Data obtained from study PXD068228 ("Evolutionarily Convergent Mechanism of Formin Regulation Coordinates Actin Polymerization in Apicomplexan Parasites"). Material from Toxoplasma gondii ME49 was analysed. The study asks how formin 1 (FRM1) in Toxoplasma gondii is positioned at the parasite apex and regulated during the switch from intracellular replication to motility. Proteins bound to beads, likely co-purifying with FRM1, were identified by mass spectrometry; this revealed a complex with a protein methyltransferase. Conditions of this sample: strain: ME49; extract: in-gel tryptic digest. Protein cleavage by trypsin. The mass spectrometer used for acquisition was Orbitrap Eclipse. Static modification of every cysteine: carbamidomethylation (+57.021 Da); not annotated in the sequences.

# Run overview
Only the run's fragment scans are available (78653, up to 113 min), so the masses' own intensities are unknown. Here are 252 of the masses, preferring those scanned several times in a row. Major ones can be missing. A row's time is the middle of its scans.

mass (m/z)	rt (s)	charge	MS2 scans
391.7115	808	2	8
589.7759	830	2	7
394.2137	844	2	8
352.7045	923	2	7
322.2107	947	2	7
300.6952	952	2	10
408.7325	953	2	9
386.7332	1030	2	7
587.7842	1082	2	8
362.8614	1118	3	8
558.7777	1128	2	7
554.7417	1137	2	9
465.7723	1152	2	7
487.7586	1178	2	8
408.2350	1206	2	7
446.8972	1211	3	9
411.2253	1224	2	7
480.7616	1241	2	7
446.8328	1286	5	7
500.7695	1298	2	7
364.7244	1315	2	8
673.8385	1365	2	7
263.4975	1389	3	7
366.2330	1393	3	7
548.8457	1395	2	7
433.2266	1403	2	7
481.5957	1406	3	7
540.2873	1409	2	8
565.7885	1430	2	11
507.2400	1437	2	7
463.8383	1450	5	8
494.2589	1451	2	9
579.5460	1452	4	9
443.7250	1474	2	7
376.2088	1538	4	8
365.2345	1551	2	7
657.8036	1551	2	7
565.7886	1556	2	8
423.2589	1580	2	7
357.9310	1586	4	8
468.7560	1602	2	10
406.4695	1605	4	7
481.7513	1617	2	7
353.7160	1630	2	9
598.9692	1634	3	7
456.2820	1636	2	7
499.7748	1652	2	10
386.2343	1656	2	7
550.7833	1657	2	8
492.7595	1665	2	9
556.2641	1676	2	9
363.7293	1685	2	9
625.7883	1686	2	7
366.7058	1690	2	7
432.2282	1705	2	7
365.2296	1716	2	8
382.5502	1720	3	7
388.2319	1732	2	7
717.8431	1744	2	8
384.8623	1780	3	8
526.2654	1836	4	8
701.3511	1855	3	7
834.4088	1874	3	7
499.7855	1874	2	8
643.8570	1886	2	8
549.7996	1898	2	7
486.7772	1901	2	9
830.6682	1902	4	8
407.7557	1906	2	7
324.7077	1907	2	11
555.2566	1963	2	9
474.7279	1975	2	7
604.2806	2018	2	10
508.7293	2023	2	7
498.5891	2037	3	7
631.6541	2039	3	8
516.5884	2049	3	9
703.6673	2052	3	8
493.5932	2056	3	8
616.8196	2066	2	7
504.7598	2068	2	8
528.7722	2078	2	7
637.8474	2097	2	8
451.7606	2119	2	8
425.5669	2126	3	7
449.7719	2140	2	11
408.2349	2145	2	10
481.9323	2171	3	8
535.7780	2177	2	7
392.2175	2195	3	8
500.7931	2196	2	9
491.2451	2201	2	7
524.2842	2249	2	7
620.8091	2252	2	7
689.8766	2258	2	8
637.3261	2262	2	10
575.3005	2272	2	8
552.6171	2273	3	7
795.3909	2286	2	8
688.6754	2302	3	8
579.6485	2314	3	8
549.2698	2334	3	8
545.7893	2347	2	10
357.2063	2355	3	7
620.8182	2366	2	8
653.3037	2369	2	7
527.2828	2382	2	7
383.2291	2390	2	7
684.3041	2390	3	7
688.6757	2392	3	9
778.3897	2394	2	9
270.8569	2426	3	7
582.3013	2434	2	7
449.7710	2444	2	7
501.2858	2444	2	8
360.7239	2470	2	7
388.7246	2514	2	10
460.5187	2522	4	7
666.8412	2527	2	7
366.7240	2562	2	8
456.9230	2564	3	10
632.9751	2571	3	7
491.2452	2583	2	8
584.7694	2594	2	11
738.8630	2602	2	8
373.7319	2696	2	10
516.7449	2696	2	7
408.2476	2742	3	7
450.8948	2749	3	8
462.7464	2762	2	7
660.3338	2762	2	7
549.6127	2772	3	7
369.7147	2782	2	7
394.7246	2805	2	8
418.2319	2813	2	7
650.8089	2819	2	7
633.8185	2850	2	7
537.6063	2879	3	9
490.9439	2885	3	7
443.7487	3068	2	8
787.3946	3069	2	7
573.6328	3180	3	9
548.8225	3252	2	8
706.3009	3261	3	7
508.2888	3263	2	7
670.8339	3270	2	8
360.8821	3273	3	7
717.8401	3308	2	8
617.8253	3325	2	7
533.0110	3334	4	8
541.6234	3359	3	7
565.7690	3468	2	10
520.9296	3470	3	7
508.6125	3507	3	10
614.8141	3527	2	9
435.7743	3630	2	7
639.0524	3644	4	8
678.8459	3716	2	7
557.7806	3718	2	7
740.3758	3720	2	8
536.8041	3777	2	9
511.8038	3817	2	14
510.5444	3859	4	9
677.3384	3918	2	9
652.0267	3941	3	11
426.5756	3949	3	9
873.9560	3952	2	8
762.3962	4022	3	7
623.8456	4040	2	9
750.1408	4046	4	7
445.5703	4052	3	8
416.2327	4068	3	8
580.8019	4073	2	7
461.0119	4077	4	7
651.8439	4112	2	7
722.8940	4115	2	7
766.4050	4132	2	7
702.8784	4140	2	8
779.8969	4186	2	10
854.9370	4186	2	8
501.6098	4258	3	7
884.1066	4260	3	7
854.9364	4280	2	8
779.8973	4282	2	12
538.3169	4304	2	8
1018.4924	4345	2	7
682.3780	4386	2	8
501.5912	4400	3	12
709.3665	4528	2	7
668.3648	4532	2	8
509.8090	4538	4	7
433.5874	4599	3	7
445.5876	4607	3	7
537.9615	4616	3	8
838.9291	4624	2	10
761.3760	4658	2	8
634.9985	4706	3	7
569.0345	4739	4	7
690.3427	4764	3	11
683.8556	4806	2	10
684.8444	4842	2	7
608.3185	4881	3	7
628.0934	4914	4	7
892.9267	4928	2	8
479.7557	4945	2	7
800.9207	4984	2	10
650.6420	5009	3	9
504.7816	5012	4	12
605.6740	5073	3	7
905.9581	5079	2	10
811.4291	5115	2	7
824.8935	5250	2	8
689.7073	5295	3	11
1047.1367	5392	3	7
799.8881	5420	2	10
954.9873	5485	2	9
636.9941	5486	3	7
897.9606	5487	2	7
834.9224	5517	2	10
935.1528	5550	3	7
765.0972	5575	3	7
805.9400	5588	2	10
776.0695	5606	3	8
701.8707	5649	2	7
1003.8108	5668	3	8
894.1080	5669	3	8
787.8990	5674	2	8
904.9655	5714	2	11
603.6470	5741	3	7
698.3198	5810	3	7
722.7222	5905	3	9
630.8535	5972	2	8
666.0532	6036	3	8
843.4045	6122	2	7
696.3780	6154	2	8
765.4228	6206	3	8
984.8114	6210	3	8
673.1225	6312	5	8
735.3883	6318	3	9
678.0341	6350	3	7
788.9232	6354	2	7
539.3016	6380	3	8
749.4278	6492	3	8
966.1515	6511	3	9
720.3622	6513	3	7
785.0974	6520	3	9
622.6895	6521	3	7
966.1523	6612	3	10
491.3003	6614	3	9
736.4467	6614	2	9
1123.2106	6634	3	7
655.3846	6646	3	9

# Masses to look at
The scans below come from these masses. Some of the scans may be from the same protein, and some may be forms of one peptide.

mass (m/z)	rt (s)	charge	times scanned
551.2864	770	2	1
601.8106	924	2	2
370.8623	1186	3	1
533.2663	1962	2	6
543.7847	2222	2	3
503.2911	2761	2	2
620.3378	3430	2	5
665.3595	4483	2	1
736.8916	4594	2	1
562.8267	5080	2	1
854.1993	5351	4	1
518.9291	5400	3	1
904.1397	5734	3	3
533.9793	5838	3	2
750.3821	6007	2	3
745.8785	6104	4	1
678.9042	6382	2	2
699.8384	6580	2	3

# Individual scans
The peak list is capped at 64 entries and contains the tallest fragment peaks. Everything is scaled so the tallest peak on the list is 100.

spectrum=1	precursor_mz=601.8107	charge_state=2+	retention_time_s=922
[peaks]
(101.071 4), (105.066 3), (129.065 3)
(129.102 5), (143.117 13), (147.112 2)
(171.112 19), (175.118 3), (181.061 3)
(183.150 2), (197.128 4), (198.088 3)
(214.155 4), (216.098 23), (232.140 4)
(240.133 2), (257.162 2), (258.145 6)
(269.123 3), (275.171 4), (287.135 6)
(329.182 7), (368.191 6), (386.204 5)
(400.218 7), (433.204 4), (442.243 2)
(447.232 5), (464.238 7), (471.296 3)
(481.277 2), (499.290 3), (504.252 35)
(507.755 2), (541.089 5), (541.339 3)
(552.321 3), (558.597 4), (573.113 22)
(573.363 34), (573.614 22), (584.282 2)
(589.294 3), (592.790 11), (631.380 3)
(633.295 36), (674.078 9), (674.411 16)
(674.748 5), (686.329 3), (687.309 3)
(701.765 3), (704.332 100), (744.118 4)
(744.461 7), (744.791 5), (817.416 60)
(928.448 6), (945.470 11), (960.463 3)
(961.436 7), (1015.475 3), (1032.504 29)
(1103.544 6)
Ion assignments:
m/z 175.118: y1
m/z 232.140: y2
m/z 447.232: y4
m/z 504.252: y5
m/z 633.295: y6
m/z 704.332: y7
m/z 817.416: y8
m/z 945.470: y9
m/z 1032.504: y10
m/z 1103.544: y11
m/z 171.112: b2
m/z 258.145: b3
m/z 386.204: b4
m/z 499.290: b5
m/z 687.309: y7-NH3
m/z 928.448: y9-NH3
m/z 464.238: y9-H2O++
m/z 1015.475: y10-NH3
m/z 507.755: y10-H2O++
m/z 240.133: b3-H2O
m/z 368.191: b4-H2O
m/z 481.277: b5-H2O
m/z 143.117: a2
m/z 471.296: a5
m/z 198.088: internal SQ-H2O
m/z 216.098: internal SQ
m/z 269.123: internal ASQ-H2O
m/z 287.135: internal ASQ
m/z 329.182: internal SQL
m/z 400.218: internal ASQL
m/z 101.071: immonium Q
Peptide candidates:
1. VASQLAEGSQGR: 99%

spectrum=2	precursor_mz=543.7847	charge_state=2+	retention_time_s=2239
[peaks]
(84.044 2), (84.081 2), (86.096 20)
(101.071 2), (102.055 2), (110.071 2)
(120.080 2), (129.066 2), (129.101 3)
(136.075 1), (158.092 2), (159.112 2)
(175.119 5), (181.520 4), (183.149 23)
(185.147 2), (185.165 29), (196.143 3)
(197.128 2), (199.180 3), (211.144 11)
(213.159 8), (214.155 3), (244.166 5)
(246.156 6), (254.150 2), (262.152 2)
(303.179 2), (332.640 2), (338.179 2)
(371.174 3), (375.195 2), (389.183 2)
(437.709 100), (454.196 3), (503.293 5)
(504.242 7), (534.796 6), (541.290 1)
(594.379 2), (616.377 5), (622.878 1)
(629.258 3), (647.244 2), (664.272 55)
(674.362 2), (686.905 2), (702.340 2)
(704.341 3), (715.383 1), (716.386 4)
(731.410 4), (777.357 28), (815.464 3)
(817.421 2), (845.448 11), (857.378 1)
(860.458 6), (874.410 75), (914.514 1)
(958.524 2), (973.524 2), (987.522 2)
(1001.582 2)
Ion assignments:
m/z 175.119: y1
m/z 246.156: y2
m/z 375.195: y3
m/z 504.242: y4
m/z 664.272: y5
m/z 332.640: y5++
m/z 777.357: y6
m/z 389.183: y6++
m/z 874.410: y7
m/z 437.709: y7++
m/z 213.159: b2
m/z 158.092: y1-NH3
m/z 647.244: y5-NH3
m/z 857.378: y7-NH3
m/z 185.165: a2
m/z 183.149: internal PL-CO
m/z 197.128: internal VP
m/z 211.144: internal PL
m/z 371.174: internal PLC
m/z 629.258: internal PLCEE
m/z 84.044: immonium E-H2O
m/z 86.096: immonium L/I
m/z 102.055: immonium E
Peptide candidates:
1. LVPLCEEAR: 99%

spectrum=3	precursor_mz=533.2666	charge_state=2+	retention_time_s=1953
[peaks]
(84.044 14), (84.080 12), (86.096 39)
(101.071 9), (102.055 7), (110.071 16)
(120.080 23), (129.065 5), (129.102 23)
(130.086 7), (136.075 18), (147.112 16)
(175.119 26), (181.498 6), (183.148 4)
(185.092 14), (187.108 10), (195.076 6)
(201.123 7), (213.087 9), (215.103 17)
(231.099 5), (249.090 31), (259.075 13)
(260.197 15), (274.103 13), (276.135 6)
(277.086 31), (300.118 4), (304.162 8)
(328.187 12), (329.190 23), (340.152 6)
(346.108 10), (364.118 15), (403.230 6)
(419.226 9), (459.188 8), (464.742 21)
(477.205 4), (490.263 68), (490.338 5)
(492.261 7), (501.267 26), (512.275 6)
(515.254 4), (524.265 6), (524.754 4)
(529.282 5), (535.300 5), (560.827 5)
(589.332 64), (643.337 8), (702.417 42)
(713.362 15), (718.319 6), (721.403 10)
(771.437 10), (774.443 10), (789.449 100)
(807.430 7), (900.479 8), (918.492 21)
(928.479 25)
Ion assignments:
m/z 175.119: y1
m/z 304.162: y2
m/z 403.230: y3
m/z 490.263: y4
m/z 589.332: y5
m/z 702.417: y6
m/z 789.449: y7
m/z 918.492: y8
m/z 277.086: b2
m/z 364.118: b3
m/z 477.205: b4
m/z 771.437: y7-H2O
m/z 900.479: y8-H2O
m/z 213.087: b2-CH4SO
m/z 259.075: b2-H2O
m/z 300.118: b3-CH4SO
m/z 346.108: b3-H2O
m/z 459.188: b4-H2O
m/z 512.275: b5-CH4SO
m/z 249.090: a2
m/z 501.267: precursor-CH4SO++
m/z 524.265: precursor-H2O++
m/z 524.754: precursor-NH3++
m/z 187.108: internal VS
m/z 201.123: internal SL
m/z 84.044: immonium E-H2O
m/z 86.096: immonium L/I
m/z 102.055: immonium E
Peptide candidates:
1. M(ox)ESLVSVER: 99%

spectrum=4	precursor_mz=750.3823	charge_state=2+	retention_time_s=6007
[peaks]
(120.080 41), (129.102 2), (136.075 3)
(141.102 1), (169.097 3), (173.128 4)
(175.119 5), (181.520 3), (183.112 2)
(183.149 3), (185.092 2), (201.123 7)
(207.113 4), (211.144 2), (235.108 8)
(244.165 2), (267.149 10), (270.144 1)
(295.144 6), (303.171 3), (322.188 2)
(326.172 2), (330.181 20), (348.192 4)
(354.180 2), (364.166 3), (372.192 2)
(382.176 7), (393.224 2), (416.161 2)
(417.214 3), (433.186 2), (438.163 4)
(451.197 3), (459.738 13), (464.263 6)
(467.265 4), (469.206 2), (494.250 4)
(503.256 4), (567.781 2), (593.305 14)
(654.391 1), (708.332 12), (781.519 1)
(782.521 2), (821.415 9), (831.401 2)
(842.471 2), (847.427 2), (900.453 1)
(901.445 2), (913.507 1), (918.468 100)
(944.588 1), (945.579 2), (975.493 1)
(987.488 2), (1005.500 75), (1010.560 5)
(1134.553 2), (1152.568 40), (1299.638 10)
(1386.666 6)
Ion assignments:
m/z 175.119: y1
m/z 322.188: y2
m/z 393.224: y3
m/z 464.263: y4
m/z 593.305: y5
m/z 708.332: y6
m/z 821.415: y7
m/z 918.468: y8
m/z 459.738: y8++
m/z 1005.500: y9
m/z 503.256: y9++
m/z 1152.568: y10
m/z 1299.638: y11
m/z 1386.666: y12
m/z 201.123: b2
m/z 348.192: b3
m/z 900.453: y8-H2O
m/z 901.445: y8-NH3
m/z 987.488: y9-H2O
m/z 494.250: y9-H2O++
m/z 1134.553: y10-H2O
m/z 567.781: y10-H2O++
m/z 183.112: b2-H2O
m/z 330.181: b3-H2O
m/z 173.128: a2
m/z 183.149: internal PL-CO
m/z 185.092: internal SP
m/z 207.113: internal SF-CO
m/z 211.144: internal PL
m/z 235.108: internal SF
m/z 267.149: internal FF-CO
m/z 295.144: internal FF
m/z 326.172: internal PLD
m/z 364.166: internal SFF-H2O
m/z 382.176: internal SFF
m/z 469.206: internal SFFS
m/z 120.080: immonium F
Peptide candidates:
1. LSFFSPLDEAAFR: 99%

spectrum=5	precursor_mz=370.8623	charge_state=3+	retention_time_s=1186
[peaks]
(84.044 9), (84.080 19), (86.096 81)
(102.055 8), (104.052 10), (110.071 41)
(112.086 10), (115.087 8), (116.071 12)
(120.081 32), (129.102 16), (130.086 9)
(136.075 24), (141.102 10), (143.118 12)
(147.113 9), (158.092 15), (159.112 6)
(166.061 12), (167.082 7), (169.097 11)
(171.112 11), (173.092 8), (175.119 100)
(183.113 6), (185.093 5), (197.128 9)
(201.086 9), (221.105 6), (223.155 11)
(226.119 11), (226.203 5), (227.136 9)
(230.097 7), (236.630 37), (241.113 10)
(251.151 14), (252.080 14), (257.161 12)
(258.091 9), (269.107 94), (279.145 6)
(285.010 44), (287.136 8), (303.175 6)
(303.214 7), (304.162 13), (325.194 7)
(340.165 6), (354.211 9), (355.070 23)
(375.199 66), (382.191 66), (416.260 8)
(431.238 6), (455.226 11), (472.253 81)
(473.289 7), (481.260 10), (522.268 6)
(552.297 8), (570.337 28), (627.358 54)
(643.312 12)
Ion assignments:
m/z 175.119: y1
m/z 304.162: y2
m/z 375.199: y3
m/z 472.253: y4
m/z 236.630: y4++
m/z 269.107: b2
m/z 382.191: b3
m/z 481.260: b4
m/z 552.297: b5
m/z 158.092: y1-NH3
m/z 287.136: y2-NH3
m/z 455.226: y4-NH3
m/z 241.113: a2
m/z 141.102: internal PA-CO
m/z 143.118: internal VA-CO
m/z 167.082: internal SP-H2O
m/z 169.097: internal PA
m/z 171.112: internal VA
m/z 173.092: internal AE-CO
m/z 185.093: internal SP
m/z 201.086: internal AE
m/z 223.155: internal HI-CO
m/z 251.151: internal HI
m/z 84.044: immonium E-H2O
m/z 86.096: immonium L/I
m/z 102.055: immonium E
m/z 104.052: immonium M
m/z 110.071: immonium H
m/z 112.086: immonium R-NH3
Peptide candidates:
1. MHIVASPAER: 99%

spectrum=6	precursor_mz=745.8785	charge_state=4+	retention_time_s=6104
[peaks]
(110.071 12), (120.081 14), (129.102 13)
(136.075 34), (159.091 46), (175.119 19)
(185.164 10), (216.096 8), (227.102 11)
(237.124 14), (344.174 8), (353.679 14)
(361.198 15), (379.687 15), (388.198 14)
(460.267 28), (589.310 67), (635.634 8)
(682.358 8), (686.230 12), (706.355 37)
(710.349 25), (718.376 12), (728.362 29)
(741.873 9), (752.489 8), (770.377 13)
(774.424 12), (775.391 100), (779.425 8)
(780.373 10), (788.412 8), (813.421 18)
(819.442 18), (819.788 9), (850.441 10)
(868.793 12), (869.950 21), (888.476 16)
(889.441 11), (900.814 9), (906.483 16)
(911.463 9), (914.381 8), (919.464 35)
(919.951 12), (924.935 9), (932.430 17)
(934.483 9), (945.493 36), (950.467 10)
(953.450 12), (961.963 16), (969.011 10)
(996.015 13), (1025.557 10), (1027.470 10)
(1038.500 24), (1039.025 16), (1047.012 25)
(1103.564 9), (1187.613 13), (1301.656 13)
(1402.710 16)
Ion assignments:
m/z 175.119: y1
m/z 361.198: y2
m/z 460.267: y3
m/z 589.310: y4
m/z 775.391: y5
m/z 388.198: y5++
m/z 888.476: y6
m/z 945.493: y7
m/z 1301.656: y11
m/z 1402.710: y12
m/z 770.377: y13++
m/z 869.950: y15++
m/z 919.464: y16++
m/z 969.011: y17++
m/z 1025.557: y18++
m/z 961.963: b18++
m/z 1047.012: b20++
m/z 1103.564: b21++
m/z 344.174: y2-NH3
m/z 379.687: y5-NH3++
m/z 686.230: b6-H2O
m/z 914.381: b8-NH3
m/z 1027.470: b9-NH3
m/z 924.935: b17-NH3++
m/z 953.450: b18-NH3++
m/z 1038.500: b20-NH3++
m/z 216.096: a2
m/z 110.071: immonium H
m/z 159.091: immonium W
Peptide candidates:
1. QDDTEDKVLVVAQHTDAGLGLWEVWR: 99%

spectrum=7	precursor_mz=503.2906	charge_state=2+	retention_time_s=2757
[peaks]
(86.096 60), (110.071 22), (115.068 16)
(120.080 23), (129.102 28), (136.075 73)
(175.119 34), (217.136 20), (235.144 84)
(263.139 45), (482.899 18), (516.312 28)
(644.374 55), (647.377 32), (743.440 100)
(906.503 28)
Ion assignments:
m/z 175.119: y1
m/z 516.312: y4
m/z 644.374: y5
m/z 743.440: y6
m/z 906.503: y7
m/z 263.139: b2
m/z 235.144: a2
m/z 86.096: immonium L/I
m/z 136.075: immonium Y
Peptide candidates:
1. VYVQLVER: 99%

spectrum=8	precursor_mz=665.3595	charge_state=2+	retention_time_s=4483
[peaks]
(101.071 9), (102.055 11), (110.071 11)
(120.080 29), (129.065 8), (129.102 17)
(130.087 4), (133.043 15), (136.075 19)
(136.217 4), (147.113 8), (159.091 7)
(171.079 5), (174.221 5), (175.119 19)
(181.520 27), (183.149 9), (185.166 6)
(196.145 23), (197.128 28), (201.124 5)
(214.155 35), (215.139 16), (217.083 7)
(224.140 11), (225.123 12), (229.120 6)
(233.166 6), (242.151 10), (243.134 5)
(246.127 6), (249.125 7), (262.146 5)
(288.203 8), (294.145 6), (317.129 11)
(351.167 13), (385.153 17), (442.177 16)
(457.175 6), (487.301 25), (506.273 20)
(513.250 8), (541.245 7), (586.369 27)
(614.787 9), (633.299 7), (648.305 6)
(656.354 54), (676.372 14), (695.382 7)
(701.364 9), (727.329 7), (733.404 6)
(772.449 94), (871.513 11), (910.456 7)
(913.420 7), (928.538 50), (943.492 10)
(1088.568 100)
Ion assignments:
m/z 175.119: y1
m/z 288.203: y2
m/z 487.301: y4
m/z 586.369: y5
m/z 772.449: y6
m/z 871.513: y7
m/z 928.538: y8
m/z 1088.568: y9
m/z 242.151: b2
m/z 224.140: b2-H2O
m/z 225.123: b2-NH3
m/z 385.153: b3-NH3
m/z 442.177: b4-NH3
m/z 541.245: b5-NH3
m/z 727.329: b6-NH3
m/z 101.071: a1
m/z 214.155: a2
m/z 656.354: precursor-H2O++
m/z 317.129: internal CGV
m/z 133.043: immonium C(cam)
m/z 159.091: immonium W
Peptide candidates:
1. QICGVWVAQLR: 99%

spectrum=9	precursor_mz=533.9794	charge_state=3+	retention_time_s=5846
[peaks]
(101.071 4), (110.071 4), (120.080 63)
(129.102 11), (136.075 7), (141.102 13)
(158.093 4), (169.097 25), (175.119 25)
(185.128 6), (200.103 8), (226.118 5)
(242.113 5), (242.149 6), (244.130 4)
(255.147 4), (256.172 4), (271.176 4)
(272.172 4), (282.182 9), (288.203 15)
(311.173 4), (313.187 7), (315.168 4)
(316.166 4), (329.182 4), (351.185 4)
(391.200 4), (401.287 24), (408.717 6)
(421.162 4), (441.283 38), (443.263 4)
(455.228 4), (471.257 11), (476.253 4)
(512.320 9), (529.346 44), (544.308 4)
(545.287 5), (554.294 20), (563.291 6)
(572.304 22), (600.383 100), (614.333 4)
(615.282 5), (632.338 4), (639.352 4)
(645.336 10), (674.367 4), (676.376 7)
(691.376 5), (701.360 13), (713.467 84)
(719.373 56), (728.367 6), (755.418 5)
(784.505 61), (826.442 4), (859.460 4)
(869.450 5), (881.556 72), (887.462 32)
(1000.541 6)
Ion assignments:
m/z 175.119: y1
m/z 288.203: y2
m/z 401.287: y3
m/z 529.346: y4
m/z 600.383: y5
m/z 713.467: y6
m/z 784.505: y7
m/z 881.556: y8
m/z 441.283: y8++
m/z 244.130: b2
m/z 315.168: b3
m/z 471.257: b5
m/z 572.304: b6
m/z 719.373: b7
m/z 408.717: b8++
m/z 887.462: b9
m/z 1000.541: b10
m/z 158.093: y1-NH3
m/z 271.176: y2-NH3
m/z 512.320: y4-NH3
m/z 226.118: b2-H2O
m/z 554.294: b6-H2O
m/z 701.360: b7-H2O
m/z 351.185: b7-H2O++
m/z 869.450: b9-H2O
m/z 443.263: a5
m/z 544.308: a6
m/z 691.376: a7
m/z 141.102: internal PA-CO
m/z 169.097: internal PA
m/z 185.128: internal AL
m/z 200.103: internal AQ
m/z 242.149: internal QL
m/z 282.182: internal PAL
m/z 313.187: internal LAQ
m/z 316.166: internal FPA
m/z 329.182: internal AGVT
m/z 101.071: immonium Q
m/z 120.080: immonium F
Peptide candidates:
1. DKAGVTFPALAQLLR: 99%

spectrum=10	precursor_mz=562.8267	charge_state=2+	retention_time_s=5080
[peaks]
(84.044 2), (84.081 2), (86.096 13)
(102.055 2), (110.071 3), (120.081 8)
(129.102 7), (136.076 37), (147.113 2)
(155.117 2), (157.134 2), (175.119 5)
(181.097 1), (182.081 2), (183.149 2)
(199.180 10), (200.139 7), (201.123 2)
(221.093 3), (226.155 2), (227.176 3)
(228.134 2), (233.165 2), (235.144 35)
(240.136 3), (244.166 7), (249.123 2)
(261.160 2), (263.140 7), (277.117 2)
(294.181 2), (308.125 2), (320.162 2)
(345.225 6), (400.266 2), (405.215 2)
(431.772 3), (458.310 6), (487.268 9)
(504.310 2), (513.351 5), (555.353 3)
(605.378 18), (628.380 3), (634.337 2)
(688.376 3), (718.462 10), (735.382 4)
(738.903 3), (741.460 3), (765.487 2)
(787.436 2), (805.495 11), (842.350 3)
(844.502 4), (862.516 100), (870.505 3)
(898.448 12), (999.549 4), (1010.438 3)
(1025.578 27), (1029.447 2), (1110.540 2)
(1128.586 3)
Ion assignments:
m/z 175.119: y1
m/z 345.225: y3
m/z 458.310: y4
m/z 605.378: y5
m/z 718.462: y6
m/z 805.495: y7
m/z 862.516: y8
m/z 1025.578: y9
m/z 263.140: b2
m/z 320.162: b3
m/z 844.502: y8-H2O
m/z 235.144: a2
m/z 201.123: internal SL
m/z 221.093: internal YG
m/z 233.165: internal LF-CO
m/z 261.160: internal LF
m/z 308.125: internal YGS
m/z 405.215: internal GSLF
m/z 86.096: immonium L/I
m/z 120.081: immonium F
m/z 136.076: immonium Y
Peptide candidates:
1. VYGSLFLGLR: 99%

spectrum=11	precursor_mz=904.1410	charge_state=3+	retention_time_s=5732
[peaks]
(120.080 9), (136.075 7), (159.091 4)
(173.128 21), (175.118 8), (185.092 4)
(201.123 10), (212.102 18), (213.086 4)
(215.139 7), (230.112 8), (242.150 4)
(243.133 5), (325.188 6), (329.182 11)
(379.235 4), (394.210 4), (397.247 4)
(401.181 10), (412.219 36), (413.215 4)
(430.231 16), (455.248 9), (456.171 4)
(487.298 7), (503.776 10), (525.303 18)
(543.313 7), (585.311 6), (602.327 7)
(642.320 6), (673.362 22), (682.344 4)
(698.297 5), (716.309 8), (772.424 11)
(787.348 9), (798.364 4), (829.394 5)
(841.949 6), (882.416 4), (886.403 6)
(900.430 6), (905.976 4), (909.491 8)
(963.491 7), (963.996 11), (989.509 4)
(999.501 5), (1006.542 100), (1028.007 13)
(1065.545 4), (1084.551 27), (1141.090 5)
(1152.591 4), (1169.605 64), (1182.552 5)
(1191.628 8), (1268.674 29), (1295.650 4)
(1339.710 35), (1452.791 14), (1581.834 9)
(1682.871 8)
Ion assignments:
m/z 175.118: y1
m/z 487.298: y4
m/z 673.362: y6
m/z 772.424: y7
m/z 909.491: y8
m/z 455.248: y8++
m/z 1006.542: y9
m/z 503.776: y9++
m/z 1169.605: y10
m/z 585.311: y10++
m/z 1268.674: y11
m/z 1339.710: y12
m/z 1452.791: y13
m/z 1581.834: y14
m/z 1682.871: y15
m/z 841.949: y15++
m/z 905.976: y16++
m/z 963.491: y17++
m/z 1028.007: y18++
m/z 1084.551: y19++
m/z 1141.090: y20++
m/z 1191.628: y21++
m/z 201.123: b2
m/z 329.182: b3
m/z 430.231: b4
m/z 543.313: b5
m/z 989.509: y9-NH3
m/z 1152.591: y10-NH3
m/z 412.219: b4-H2O
m/z 525.303: b5-H2O
m/z 173.128: a2
m/z 212.102: internal QT-H2O
m/z 215.139: internal TI
m/z 230.112: internal QT
m/z 242.150: internal LQ
m/z 243.133: internal IE
m/z 136.075: immonium Y
m/z 963.996: y17++ isotope
Peptide candidates:
1. SLQTIIEDQTELAVYPHVGEALQR: 99%

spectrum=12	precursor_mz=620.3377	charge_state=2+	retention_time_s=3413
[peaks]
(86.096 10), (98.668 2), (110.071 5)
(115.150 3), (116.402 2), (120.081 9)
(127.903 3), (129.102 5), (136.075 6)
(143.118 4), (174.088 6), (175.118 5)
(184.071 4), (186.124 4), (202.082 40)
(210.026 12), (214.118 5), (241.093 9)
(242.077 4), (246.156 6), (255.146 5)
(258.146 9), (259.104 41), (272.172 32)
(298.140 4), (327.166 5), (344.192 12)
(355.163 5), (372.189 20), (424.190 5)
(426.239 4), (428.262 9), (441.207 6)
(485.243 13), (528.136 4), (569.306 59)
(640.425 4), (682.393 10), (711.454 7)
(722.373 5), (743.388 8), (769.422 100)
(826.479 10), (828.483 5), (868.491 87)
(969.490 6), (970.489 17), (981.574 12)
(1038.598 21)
Ion assignments:
m/z 175.118: y1
m/z 272.172: y2
m/z 569.306: y5
m/z 682.393: y6
m/z 769.422: y7
m/z 868.491: y8
m/z 981.574: y9
m/z 1038.598: y10
m/z 202.082: b2
m/z 259.104: b3
m/z 372.189: b4
m/z 255.146: y2-NH3
m/z 426.239: y8-NH3++
m/z 184.071: b2-H2O
m/z 241.093: b3-H2O
m/z 242.077: b3-NH3
m/z 355.163: b4-NH3
m/z 174.088: a2
m/z 344.192: a4
m/z 258.146: internal SGL
m/z 298.140: internal PAE
m/z 86.096: immonium L/I
Peptide candidates:
1. NSGLVSLPAEPR: 99%

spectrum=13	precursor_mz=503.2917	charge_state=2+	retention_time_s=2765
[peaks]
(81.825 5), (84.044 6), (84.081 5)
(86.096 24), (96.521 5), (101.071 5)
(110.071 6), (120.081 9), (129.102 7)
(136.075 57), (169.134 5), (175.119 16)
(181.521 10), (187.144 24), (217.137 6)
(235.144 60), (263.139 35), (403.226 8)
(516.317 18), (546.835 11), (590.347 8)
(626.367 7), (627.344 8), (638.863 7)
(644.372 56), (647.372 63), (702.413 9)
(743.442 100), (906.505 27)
The same precursor as scan 7 and at about the same time. Shared peaks include that scan's b2, y1, y4, y5, y6 and y7.
Ion assignments:
m/z 175.119: y1
m/z 403.226: y3
m/z 516.317: y4
m/z 644.372: y5
m/z 743.442: y6
m/z 906.505: y7
m/z 263.139: b2
m/z 702.413: b6
m/z 626.367: y5-H2O
m/z 627.344: y5-NH3
m/z 235.144: a2
m/z 84.044: immonium E-H2O
m/z 86.096: immonium L/I
m/z 101.071: immonium Q
m/z 136.075: immonium Y
Peptide candidates:
1. VYVQLVER: 99%

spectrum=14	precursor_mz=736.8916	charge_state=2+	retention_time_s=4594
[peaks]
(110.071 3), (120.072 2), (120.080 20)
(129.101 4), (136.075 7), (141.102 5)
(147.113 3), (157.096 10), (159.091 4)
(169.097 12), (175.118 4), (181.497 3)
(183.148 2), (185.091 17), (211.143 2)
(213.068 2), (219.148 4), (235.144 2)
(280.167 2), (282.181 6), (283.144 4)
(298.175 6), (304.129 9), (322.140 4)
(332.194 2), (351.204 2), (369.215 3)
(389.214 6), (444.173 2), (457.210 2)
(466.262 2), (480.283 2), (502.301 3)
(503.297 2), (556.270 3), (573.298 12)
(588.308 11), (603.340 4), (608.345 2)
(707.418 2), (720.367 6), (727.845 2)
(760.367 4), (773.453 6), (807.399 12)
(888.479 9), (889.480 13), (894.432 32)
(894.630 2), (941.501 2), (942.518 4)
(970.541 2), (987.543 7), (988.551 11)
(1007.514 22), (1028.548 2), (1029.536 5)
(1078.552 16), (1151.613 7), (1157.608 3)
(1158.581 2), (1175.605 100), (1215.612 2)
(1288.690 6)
Ion assignments:
m/z 175.118: y1
m/z 573.298: y5
m/z 720.367: y6
m/z 807.399: y7
m/z 894.432: y8
m/z 1007.514: y9
m/z 1078.552: y10
m/z 1175.605: y11
m/z 588.308: y11++
m/z 1288.690: y12
m/z 185.091: b2
m/z 298.175: b3
m/z 466.262: b5
m/z 556.270: y5-NH3
m/z 1158.581: y11-NH3
m/z 280.167: b3-H2O
m/z 1151.613: b12-H2O
m/z 157.096: a2
m/z 141.102: internal PA-CO
m/z 169.097: internal PA
m/z 183.148: internal PI-CO
m/z 211.143: internal PI
m/z 282.181: internal IPA
m/z 304.129: internal SSF-H2O
m/z 322.140: internal SSF
m/z 369.215: internal PALS
m/z 120.080: immonium F
Peptide candidates:
1. SPIPALSSFPTAER: 99%

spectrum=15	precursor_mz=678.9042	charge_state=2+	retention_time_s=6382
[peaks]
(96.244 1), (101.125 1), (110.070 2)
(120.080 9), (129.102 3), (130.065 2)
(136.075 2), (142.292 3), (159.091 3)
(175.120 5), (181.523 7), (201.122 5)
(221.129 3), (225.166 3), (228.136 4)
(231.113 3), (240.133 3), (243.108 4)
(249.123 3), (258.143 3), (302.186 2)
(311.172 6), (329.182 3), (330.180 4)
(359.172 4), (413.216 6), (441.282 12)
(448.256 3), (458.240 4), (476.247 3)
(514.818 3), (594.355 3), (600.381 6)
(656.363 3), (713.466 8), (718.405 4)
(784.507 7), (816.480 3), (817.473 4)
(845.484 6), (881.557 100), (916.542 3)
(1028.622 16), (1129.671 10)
Relative to scan 9, this peptide measures about 243.12 Da lighter. Shared peaks include scan 9's y1, y5, y6, y7, y8 and y8++. Moved by the same mass: scan 9's b5 to 228.136 (b3 here), b6 to 329.182 (b4 here), b7 to 476.247 (b5 here).
Ion assignments:
m/z 175.120: y1
m/z 600.381: y5
m/z 713.466: y6
m/z 784.507: y7
m/z 881.557: y8
m/z 441.282: y8++
m/z 1028.622: y9
m/z 514.818: y9++
m/z 1129.671: y10
m/z 228.136: b3
m/z 329.182: b4
m/z 476.247: b5
m/z 311.172: b4-H2O
m/z 458.240: b5-H2O
m/z 448.256: a5
m/z 201.122: internal VT
m/z 221.129: internal TF-CO
m/z 231.113: internal TF-H2O
m/z 240.133: internal GVT-H2O
m/z 249.123: internal TF
m/z 258.143: internal GVT
m/z 120.080: immonium F
Peptide candidates:
1. AGVTFPALAQLLR: 99%

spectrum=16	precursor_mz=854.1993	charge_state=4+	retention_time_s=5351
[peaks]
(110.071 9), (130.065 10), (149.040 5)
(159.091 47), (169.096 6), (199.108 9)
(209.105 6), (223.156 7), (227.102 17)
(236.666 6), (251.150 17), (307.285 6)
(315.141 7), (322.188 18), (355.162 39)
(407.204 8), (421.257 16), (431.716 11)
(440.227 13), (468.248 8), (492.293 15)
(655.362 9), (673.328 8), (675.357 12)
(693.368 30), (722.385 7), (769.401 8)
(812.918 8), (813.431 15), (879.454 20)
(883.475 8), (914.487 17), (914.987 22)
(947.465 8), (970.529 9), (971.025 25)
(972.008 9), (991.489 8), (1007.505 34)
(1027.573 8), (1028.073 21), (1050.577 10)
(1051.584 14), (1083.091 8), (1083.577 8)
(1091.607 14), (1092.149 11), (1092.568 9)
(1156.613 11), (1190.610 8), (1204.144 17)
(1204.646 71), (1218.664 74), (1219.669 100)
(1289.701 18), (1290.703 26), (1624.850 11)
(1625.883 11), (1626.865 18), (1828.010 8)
Ion assignments:
m/z 655.362: y5
m/z 769.401: y6
m/z 1050.577: y9
m/z 1218.664: y11
m/z 1289.701: y12
m/z 1624.850: y15
m/z 970.529: y18++
m/z 1204.144: y22++
m/z 251.150: b2
m/z 322.188: b3
m/z 421.257: b4
m/z 492.293: b5
m/z 693.368: b7
m/z 879.454: b8
m/z 440.227: b8++
m/z 1007.505: b9
m/z 675.357: b7-H2O
m/z 431.716: b8-NH3++
m/z 223.156: a2
m/z 169.096: internal AP
m/z 199.108: internal TP
m/z 209.105: internal HA
m/z 227.102: internal PE
m/z 355.162: internal QPE
m/z 407.204: internal PTHA
m/z 468.248: internal PEQI
m/z 110.071: immonium H
m/z 159.091: immonium W
m/z 1219.669: y11 isotope
m/z 1290.703: y12 isotope
Peptide candidates:
1. LHAVASNWQPEQIITTPTHAPAPAINFAVYR: 90%

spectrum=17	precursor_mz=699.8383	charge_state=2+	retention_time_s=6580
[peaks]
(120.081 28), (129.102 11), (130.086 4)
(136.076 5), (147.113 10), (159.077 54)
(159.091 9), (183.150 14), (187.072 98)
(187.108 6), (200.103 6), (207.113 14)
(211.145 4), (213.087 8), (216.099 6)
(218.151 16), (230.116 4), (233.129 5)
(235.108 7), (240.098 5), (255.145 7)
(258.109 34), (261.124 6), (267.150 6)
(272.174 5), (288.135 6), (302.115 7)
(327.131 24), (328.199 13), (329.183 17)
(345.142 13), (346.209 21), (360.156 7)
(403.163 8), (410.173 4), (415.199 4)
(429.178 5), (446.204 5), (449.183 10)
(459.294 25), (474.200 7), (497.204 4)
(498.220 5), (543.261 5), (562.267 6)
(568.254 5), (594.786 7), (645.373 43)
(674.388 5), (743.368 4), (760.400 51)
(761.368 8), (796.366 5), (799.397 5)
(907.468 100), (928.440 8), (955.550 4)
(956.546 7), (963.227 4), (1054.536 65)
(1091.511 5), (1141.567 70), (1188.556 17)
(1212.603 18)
Ion assignments:
m/z 147.113: y1
m/z 218.151: y2
m/z 346.209: y3
m/z 459.294: y4
m/z 645.373: y5
m/z 760.400: y6
m/z 907.468: y7
m/z 1054.536: y8
m/z 1141.567: y9
m/z 1212.603: y10
m/z 187.072: b2
m/z 258.109: b3
m/z 345.142: b4
m/z 129.102: y1-H2O
m/z 130.086: y1-NH3
m/z 328.199: y3-H2O
m/z 329.183: y3-NH3
m/z 743.368: y6-NH3
m/z 240.098: b3-H2O
m/z 327.131: b4-H2O
m/z 474.200: b5-H2O
m/z 159.077: a2
m/z 230.116: a3
m/z 200.103: internal QA
m/z 207.113: internal SF-CO
m/z 235.108: internal SF
m/z 302.115: internal DW
m/z 410.173: internal FFD
m/z 415.199: internal DWL
m/z 449.183: internal FDW
m/z 497.204: internal SFFD
m/z 543.261: internal DWLQ
m/z 562.267: internal FDWL
m/z 120.081: immonium F
m/z 159.091: immonium W
Peptide candidates:
1. DAASFFDWLQAK: 99%

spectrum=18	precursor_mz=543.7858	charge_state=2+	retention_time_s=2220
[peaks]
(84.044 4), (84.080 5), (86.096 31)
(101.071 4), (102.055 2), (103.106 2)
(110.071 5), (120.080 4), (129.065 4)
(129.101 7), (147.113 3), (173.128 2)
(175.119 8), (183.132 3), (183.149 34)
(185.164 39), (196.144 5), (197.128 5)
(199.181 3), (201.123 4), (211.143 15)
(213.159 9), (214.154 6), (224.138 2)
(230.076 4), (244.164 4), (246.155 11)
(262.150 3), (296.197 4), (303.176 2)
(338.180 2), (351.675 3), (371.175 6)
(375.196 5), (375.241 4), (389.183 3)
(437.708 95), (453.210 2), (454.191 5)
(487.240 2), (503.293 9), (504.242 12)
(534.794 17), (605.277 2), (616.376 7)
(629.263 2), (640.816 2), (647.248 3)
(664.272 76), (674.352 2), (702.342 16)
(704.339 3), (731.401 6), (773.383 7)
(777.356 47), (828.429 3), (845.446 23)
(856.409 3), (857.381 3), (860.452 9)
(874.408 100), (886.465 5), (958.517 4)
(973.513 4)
The same precursor as scan 2 and at about the same time. The peaks in common include that scan's y2, y3, y4, y5, y6, y6++, y7 and y7++.
Ion assignments:
m/z 175.119: y1
m/z 246.155: y2
m/z 375.196: y3
m/z 504.242: y4
m/z 664.272: y5
m/z 777.356: y6
m/z 389.183: y6++
m/z 874.408: y7
m/z 437.708: y7++
m/z 487.240: y8++
m/z 213.159: b2
m/z 647.248: y5-NH3
m/z 857.381: y7-NH3
m/z 185.164: a2
m/z 183.149: internal PL-CO
m/z 197.128: internal VP
m/z 211.143: internal PL
m/z 371.175: internal PLC
m/z 629.263: internal PLCEE
m/z 84.044: immonium E-H2O
m/z 86.096: immonium L/I
m/z 102.055: immonium E
Peptide candidates:
1. LVPLCEEAR: 99%

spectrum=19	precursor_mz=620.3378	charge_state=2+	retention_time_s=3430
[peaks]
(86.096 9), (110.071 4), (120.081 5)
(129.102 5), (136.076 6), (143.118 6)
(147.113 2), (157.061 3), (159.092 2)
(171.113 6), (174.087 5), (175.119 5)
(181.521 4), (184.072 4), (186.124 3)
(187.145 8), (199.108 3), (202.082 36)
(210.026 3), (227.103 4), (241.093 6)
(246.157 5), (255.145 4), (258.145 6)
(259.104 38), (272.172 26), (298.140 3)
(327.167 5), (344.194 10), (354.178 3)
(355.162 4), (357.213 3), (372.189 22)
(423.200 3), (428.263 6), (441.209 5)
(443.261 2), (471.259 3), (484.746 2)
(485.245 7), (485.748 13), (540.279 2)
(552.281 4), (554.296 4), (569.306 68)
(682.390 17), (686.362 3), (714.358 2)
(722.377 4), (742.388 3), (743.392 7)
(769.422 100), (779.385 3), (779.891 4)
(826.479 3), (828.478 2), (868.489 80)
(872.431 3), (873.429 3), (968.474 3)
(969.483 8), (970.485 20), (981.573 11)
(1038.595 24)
Same precursor as scan 12 and at about the same time. The peaks in common include scan 12's y1, y2, y5, y6, y7, y8, y9 and y10.
Ion assignments:
m/z 175.119: y1
m/z 272.172: y2
m/z 569.306: y5
m/z 682.390: y6
m/z 769.422: y7
m/z 868.489: y8
m/z 981.573: y9
m/z 1038.595: y10
m/z 202.082: b2
m/z 259.104: b3
m/z 372.189: b4
m/z 471.259: b5
m/z 255.145: y2-NH3
m/z 552.281: y5-NH3
m/z 184.072: b2-H2O
m/z 241.093: b3-H2O
m/z 354.178: b4-H2O
m/z 355.162: b4-NH3
m/z 540.279: b6-H2O
m/z 174.087: a2
m/z 344.194: a4
m/z 443.261: a5
m/z 143.118: internal GL-CO
m/z 171.113: internal GL
m/z 199.108: internal EP-CO
m/z 227.103: internal EP
m/z 258.145: internal SGL
m/z 298.140: internal PAE
m/z 357.213: internal SGLV
m/z 86.096: immonium L/I
Peptide candidates:
1. NSGLVSLPAEPR: 99%

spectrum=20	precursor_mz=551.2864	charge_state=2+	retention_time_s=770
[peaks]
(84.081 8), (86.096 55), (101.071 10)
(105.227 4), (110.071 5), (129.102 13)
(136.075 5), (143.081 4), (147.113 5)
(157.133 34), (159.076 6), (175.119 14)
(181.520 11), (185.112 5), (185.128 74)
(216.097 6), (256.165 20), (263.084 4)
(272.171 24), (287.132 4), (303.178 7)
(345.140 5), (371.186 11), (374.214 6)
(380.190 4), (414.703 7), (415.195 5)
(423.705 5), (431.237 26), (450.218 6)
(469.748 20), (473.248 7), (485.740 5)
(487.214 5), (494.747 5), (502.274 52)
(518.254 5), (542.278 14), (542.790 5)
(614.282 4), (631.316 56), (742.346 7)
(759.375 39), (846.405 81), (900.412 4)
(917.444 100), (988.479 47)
Ion assignments:
m/z 175.119: y1
m/z 303.178: y3
m/z 374.214: y4
m/z 431.237: y5
m/z 502.274: y6
m/z 631.316: y7
m/z 759.375: y8
m/z 380.190: y8++
m/z 846.405: y9
m/z 423.705: y9++
m/z 917.444: y10
m/z 988.479: y11
m/z 494.747: y11++
m/z 185.128: b2
m/z 256.165: b3
m/z 742.346: y8-NH3
m/z 371.186: y8-H2O++
m/z 414.703: y9-H2O++
m/z 415.195: y9-NH3++
m/z 900.412: y10-NH3
m/z 450.218: y10-H2O++
m/z 485.740: y11-H2O++
m/z 157.133: a2
m/z 542.278: precursor-H2O++
m/z 143.081: internal AA
m/z 159.076: internal AS
m/z 216.097: internal SQ
m/z 345.140: internal SQE
m/z 86.096: immonium L/I
m/z 101.071: immonium Q
Peptide candidates:
1. IAASQEAGAGAR: 99%

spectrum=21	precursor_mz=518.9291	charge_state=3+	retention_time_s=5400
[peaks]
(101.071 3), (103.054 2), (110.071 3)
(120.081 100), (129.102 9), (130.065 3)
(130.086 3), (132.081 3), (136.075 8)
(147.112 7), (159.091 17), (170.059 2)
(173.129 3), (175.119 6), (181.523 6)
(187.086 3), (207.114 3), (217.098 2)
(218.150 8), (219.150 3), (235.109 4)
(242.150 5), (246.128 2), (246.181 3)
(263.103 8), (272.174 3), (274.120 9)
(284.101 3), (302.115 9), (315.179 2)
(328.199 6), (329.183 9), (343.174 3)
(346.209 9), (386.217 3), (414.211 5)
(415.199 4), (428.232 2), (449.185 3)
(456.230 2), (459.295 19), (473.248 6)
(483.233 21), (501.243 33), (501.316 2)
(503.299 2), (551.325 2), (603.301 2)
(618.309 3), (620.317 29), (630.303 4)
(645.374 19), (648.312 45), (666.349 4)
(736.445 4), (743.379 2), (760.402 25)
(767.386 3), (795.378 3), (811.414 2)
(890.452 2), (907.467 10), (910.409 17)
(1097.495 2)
Against scan 17, the neutral mass is about 156.10 Da heavier. Recurring here: that scan's y1, y2, y3, y4, y5, y6 and y7. Moved by the same mass: that scan's b2 to 343.174 (b3 here), b3 to 414.211 (b4 here), b4 to 501.243 (b5 here).
Ion assignments:
m/z 147.112: y1
m/z 218.150: y2
m/z 346.209: y3
m/z 459.295: y4
m/z 645.374: y5
m/z 760.402: y6
m/z 907.467: y7
m/z 343.174: b3
m/z 414.211: b4
m/z 501.243: b5
m/z 648.312: b6
m/z 795.378: b7
m/z 910.409: b8
m/z 129.102: y1-H2O
m/z 130.086: y1-NH3
m/z 328.199: y3-H2O
m/z 329.183: y3-NH3
m/z 743.379: y6-NH3
m/z 483.233: b5-H2O
m/z 630.303: b6-H2O
m/z 315.179: a3
m/z 386.217: a4
m/z 473.248: a5
m/z 620.317: a6
m/z 767.386: a7
m/z 207.114: internal SF-CO
m/z 217.098: internal SF-H2O
m/z 235.109: internal SF
m/z 242.150: internal LQ
m/z 263.103: internal FD
m/z 274.120: internal DW-CO
m/z 302.115: internal DW
m/z 415.199: internal DWL
m/z 428.232: internal WLQ
m/z 449.185: internal FDW
m/z 101.071: immonium Q
m/z 120.081: immonium F
m/z 159.091: immonium W
Peptide candidates:
1. RDAASFFDWLQAK: 99%

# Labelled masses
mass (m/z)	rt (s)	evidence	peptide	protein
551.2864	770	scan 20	IAASQEAGAGAR	UBA/TS-N domain-containing protein (S8F601)
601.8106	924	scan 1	VASQLAEGSQGR	UBA/TS-N domain-containing protein (S8F601)
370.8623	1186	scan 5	MHIVASPAER	UBA/TS-N domain-containing protein (S8F601)
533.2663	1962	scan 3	M(ox)ESLVSVER	UBA/TS-N domain-containing protein (S8F601)
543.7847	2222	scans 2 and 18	LVPLCEEAR	UBA/TS-N domain-containing protein (S8F601)
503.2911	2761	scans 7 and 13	VYVQLVER	UBA/TS-N domain-containing protein (S8F601)
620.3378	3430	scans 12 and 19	NSGLVSLPAEPR	UBA/TS-N domain-containing protein (S8F601)
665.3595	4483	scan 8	QICGVWVAQLR	UBA/TS-N domain-containing protein (S8F601)
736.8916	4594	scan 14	SPIPALSSFPTAER	UBA/TS-N domain-containing protein (S8F601)
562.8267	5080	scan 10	VYGSLFLGLR	UBA/TS-N domain-containing protein (S8F601)
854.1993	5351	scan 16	LHAVASNWQPEQIITTPTHAPAPAINFAVYR	UBA/TS-N domain-containing protein (S8F601)
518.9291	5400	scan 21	RDAASFFDWLQAK	UBA/TS-N domain-containing protein (S8F601)
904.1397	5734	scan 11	SLQTIIEDQTELAVYPHVGEALQR	UBA/TS-N domain-containing protein (S8F601)
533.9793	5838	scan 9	DKAGVTFPALAQLLR	UBA/TS-N domain-containing protein (S8F601)
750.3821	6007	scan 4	LSFFSPLDEAAFR	UBA/TS-N domain-containing protein (S8F601)
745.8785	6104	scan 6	QDDTEDKVLVVAQHTDAGLGLWEVWR	UBA/TS-N domain-containing protein (S8F601)
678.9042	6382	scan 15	AGVTFPALAQLLR	UBA/TS-N domain-containing protein (S8F601)
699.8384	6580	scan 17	DAASFFDWLQAK	UBA/TS-N domain-containing protein (S8F601)

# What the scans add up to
- Scans 1, 2, 3, 4, 5, 6, 7, 8, 9, 10, 11, 12, 13, 14, 15, 16, 17, 18, 19, 20 and 21: 18 peptides of UBA/TS-N domain-containing protein (TGME49_232180, S8F601). These scans cover residues 1082-1090, 1123-1148, 1199-1220, 1226-1247, 1377-1404, 1509-1539, 1555-1566, 1606-1616, 1643-1652, 1684-1709, 1714-1721 and 1728-1751 of its 1874 residues.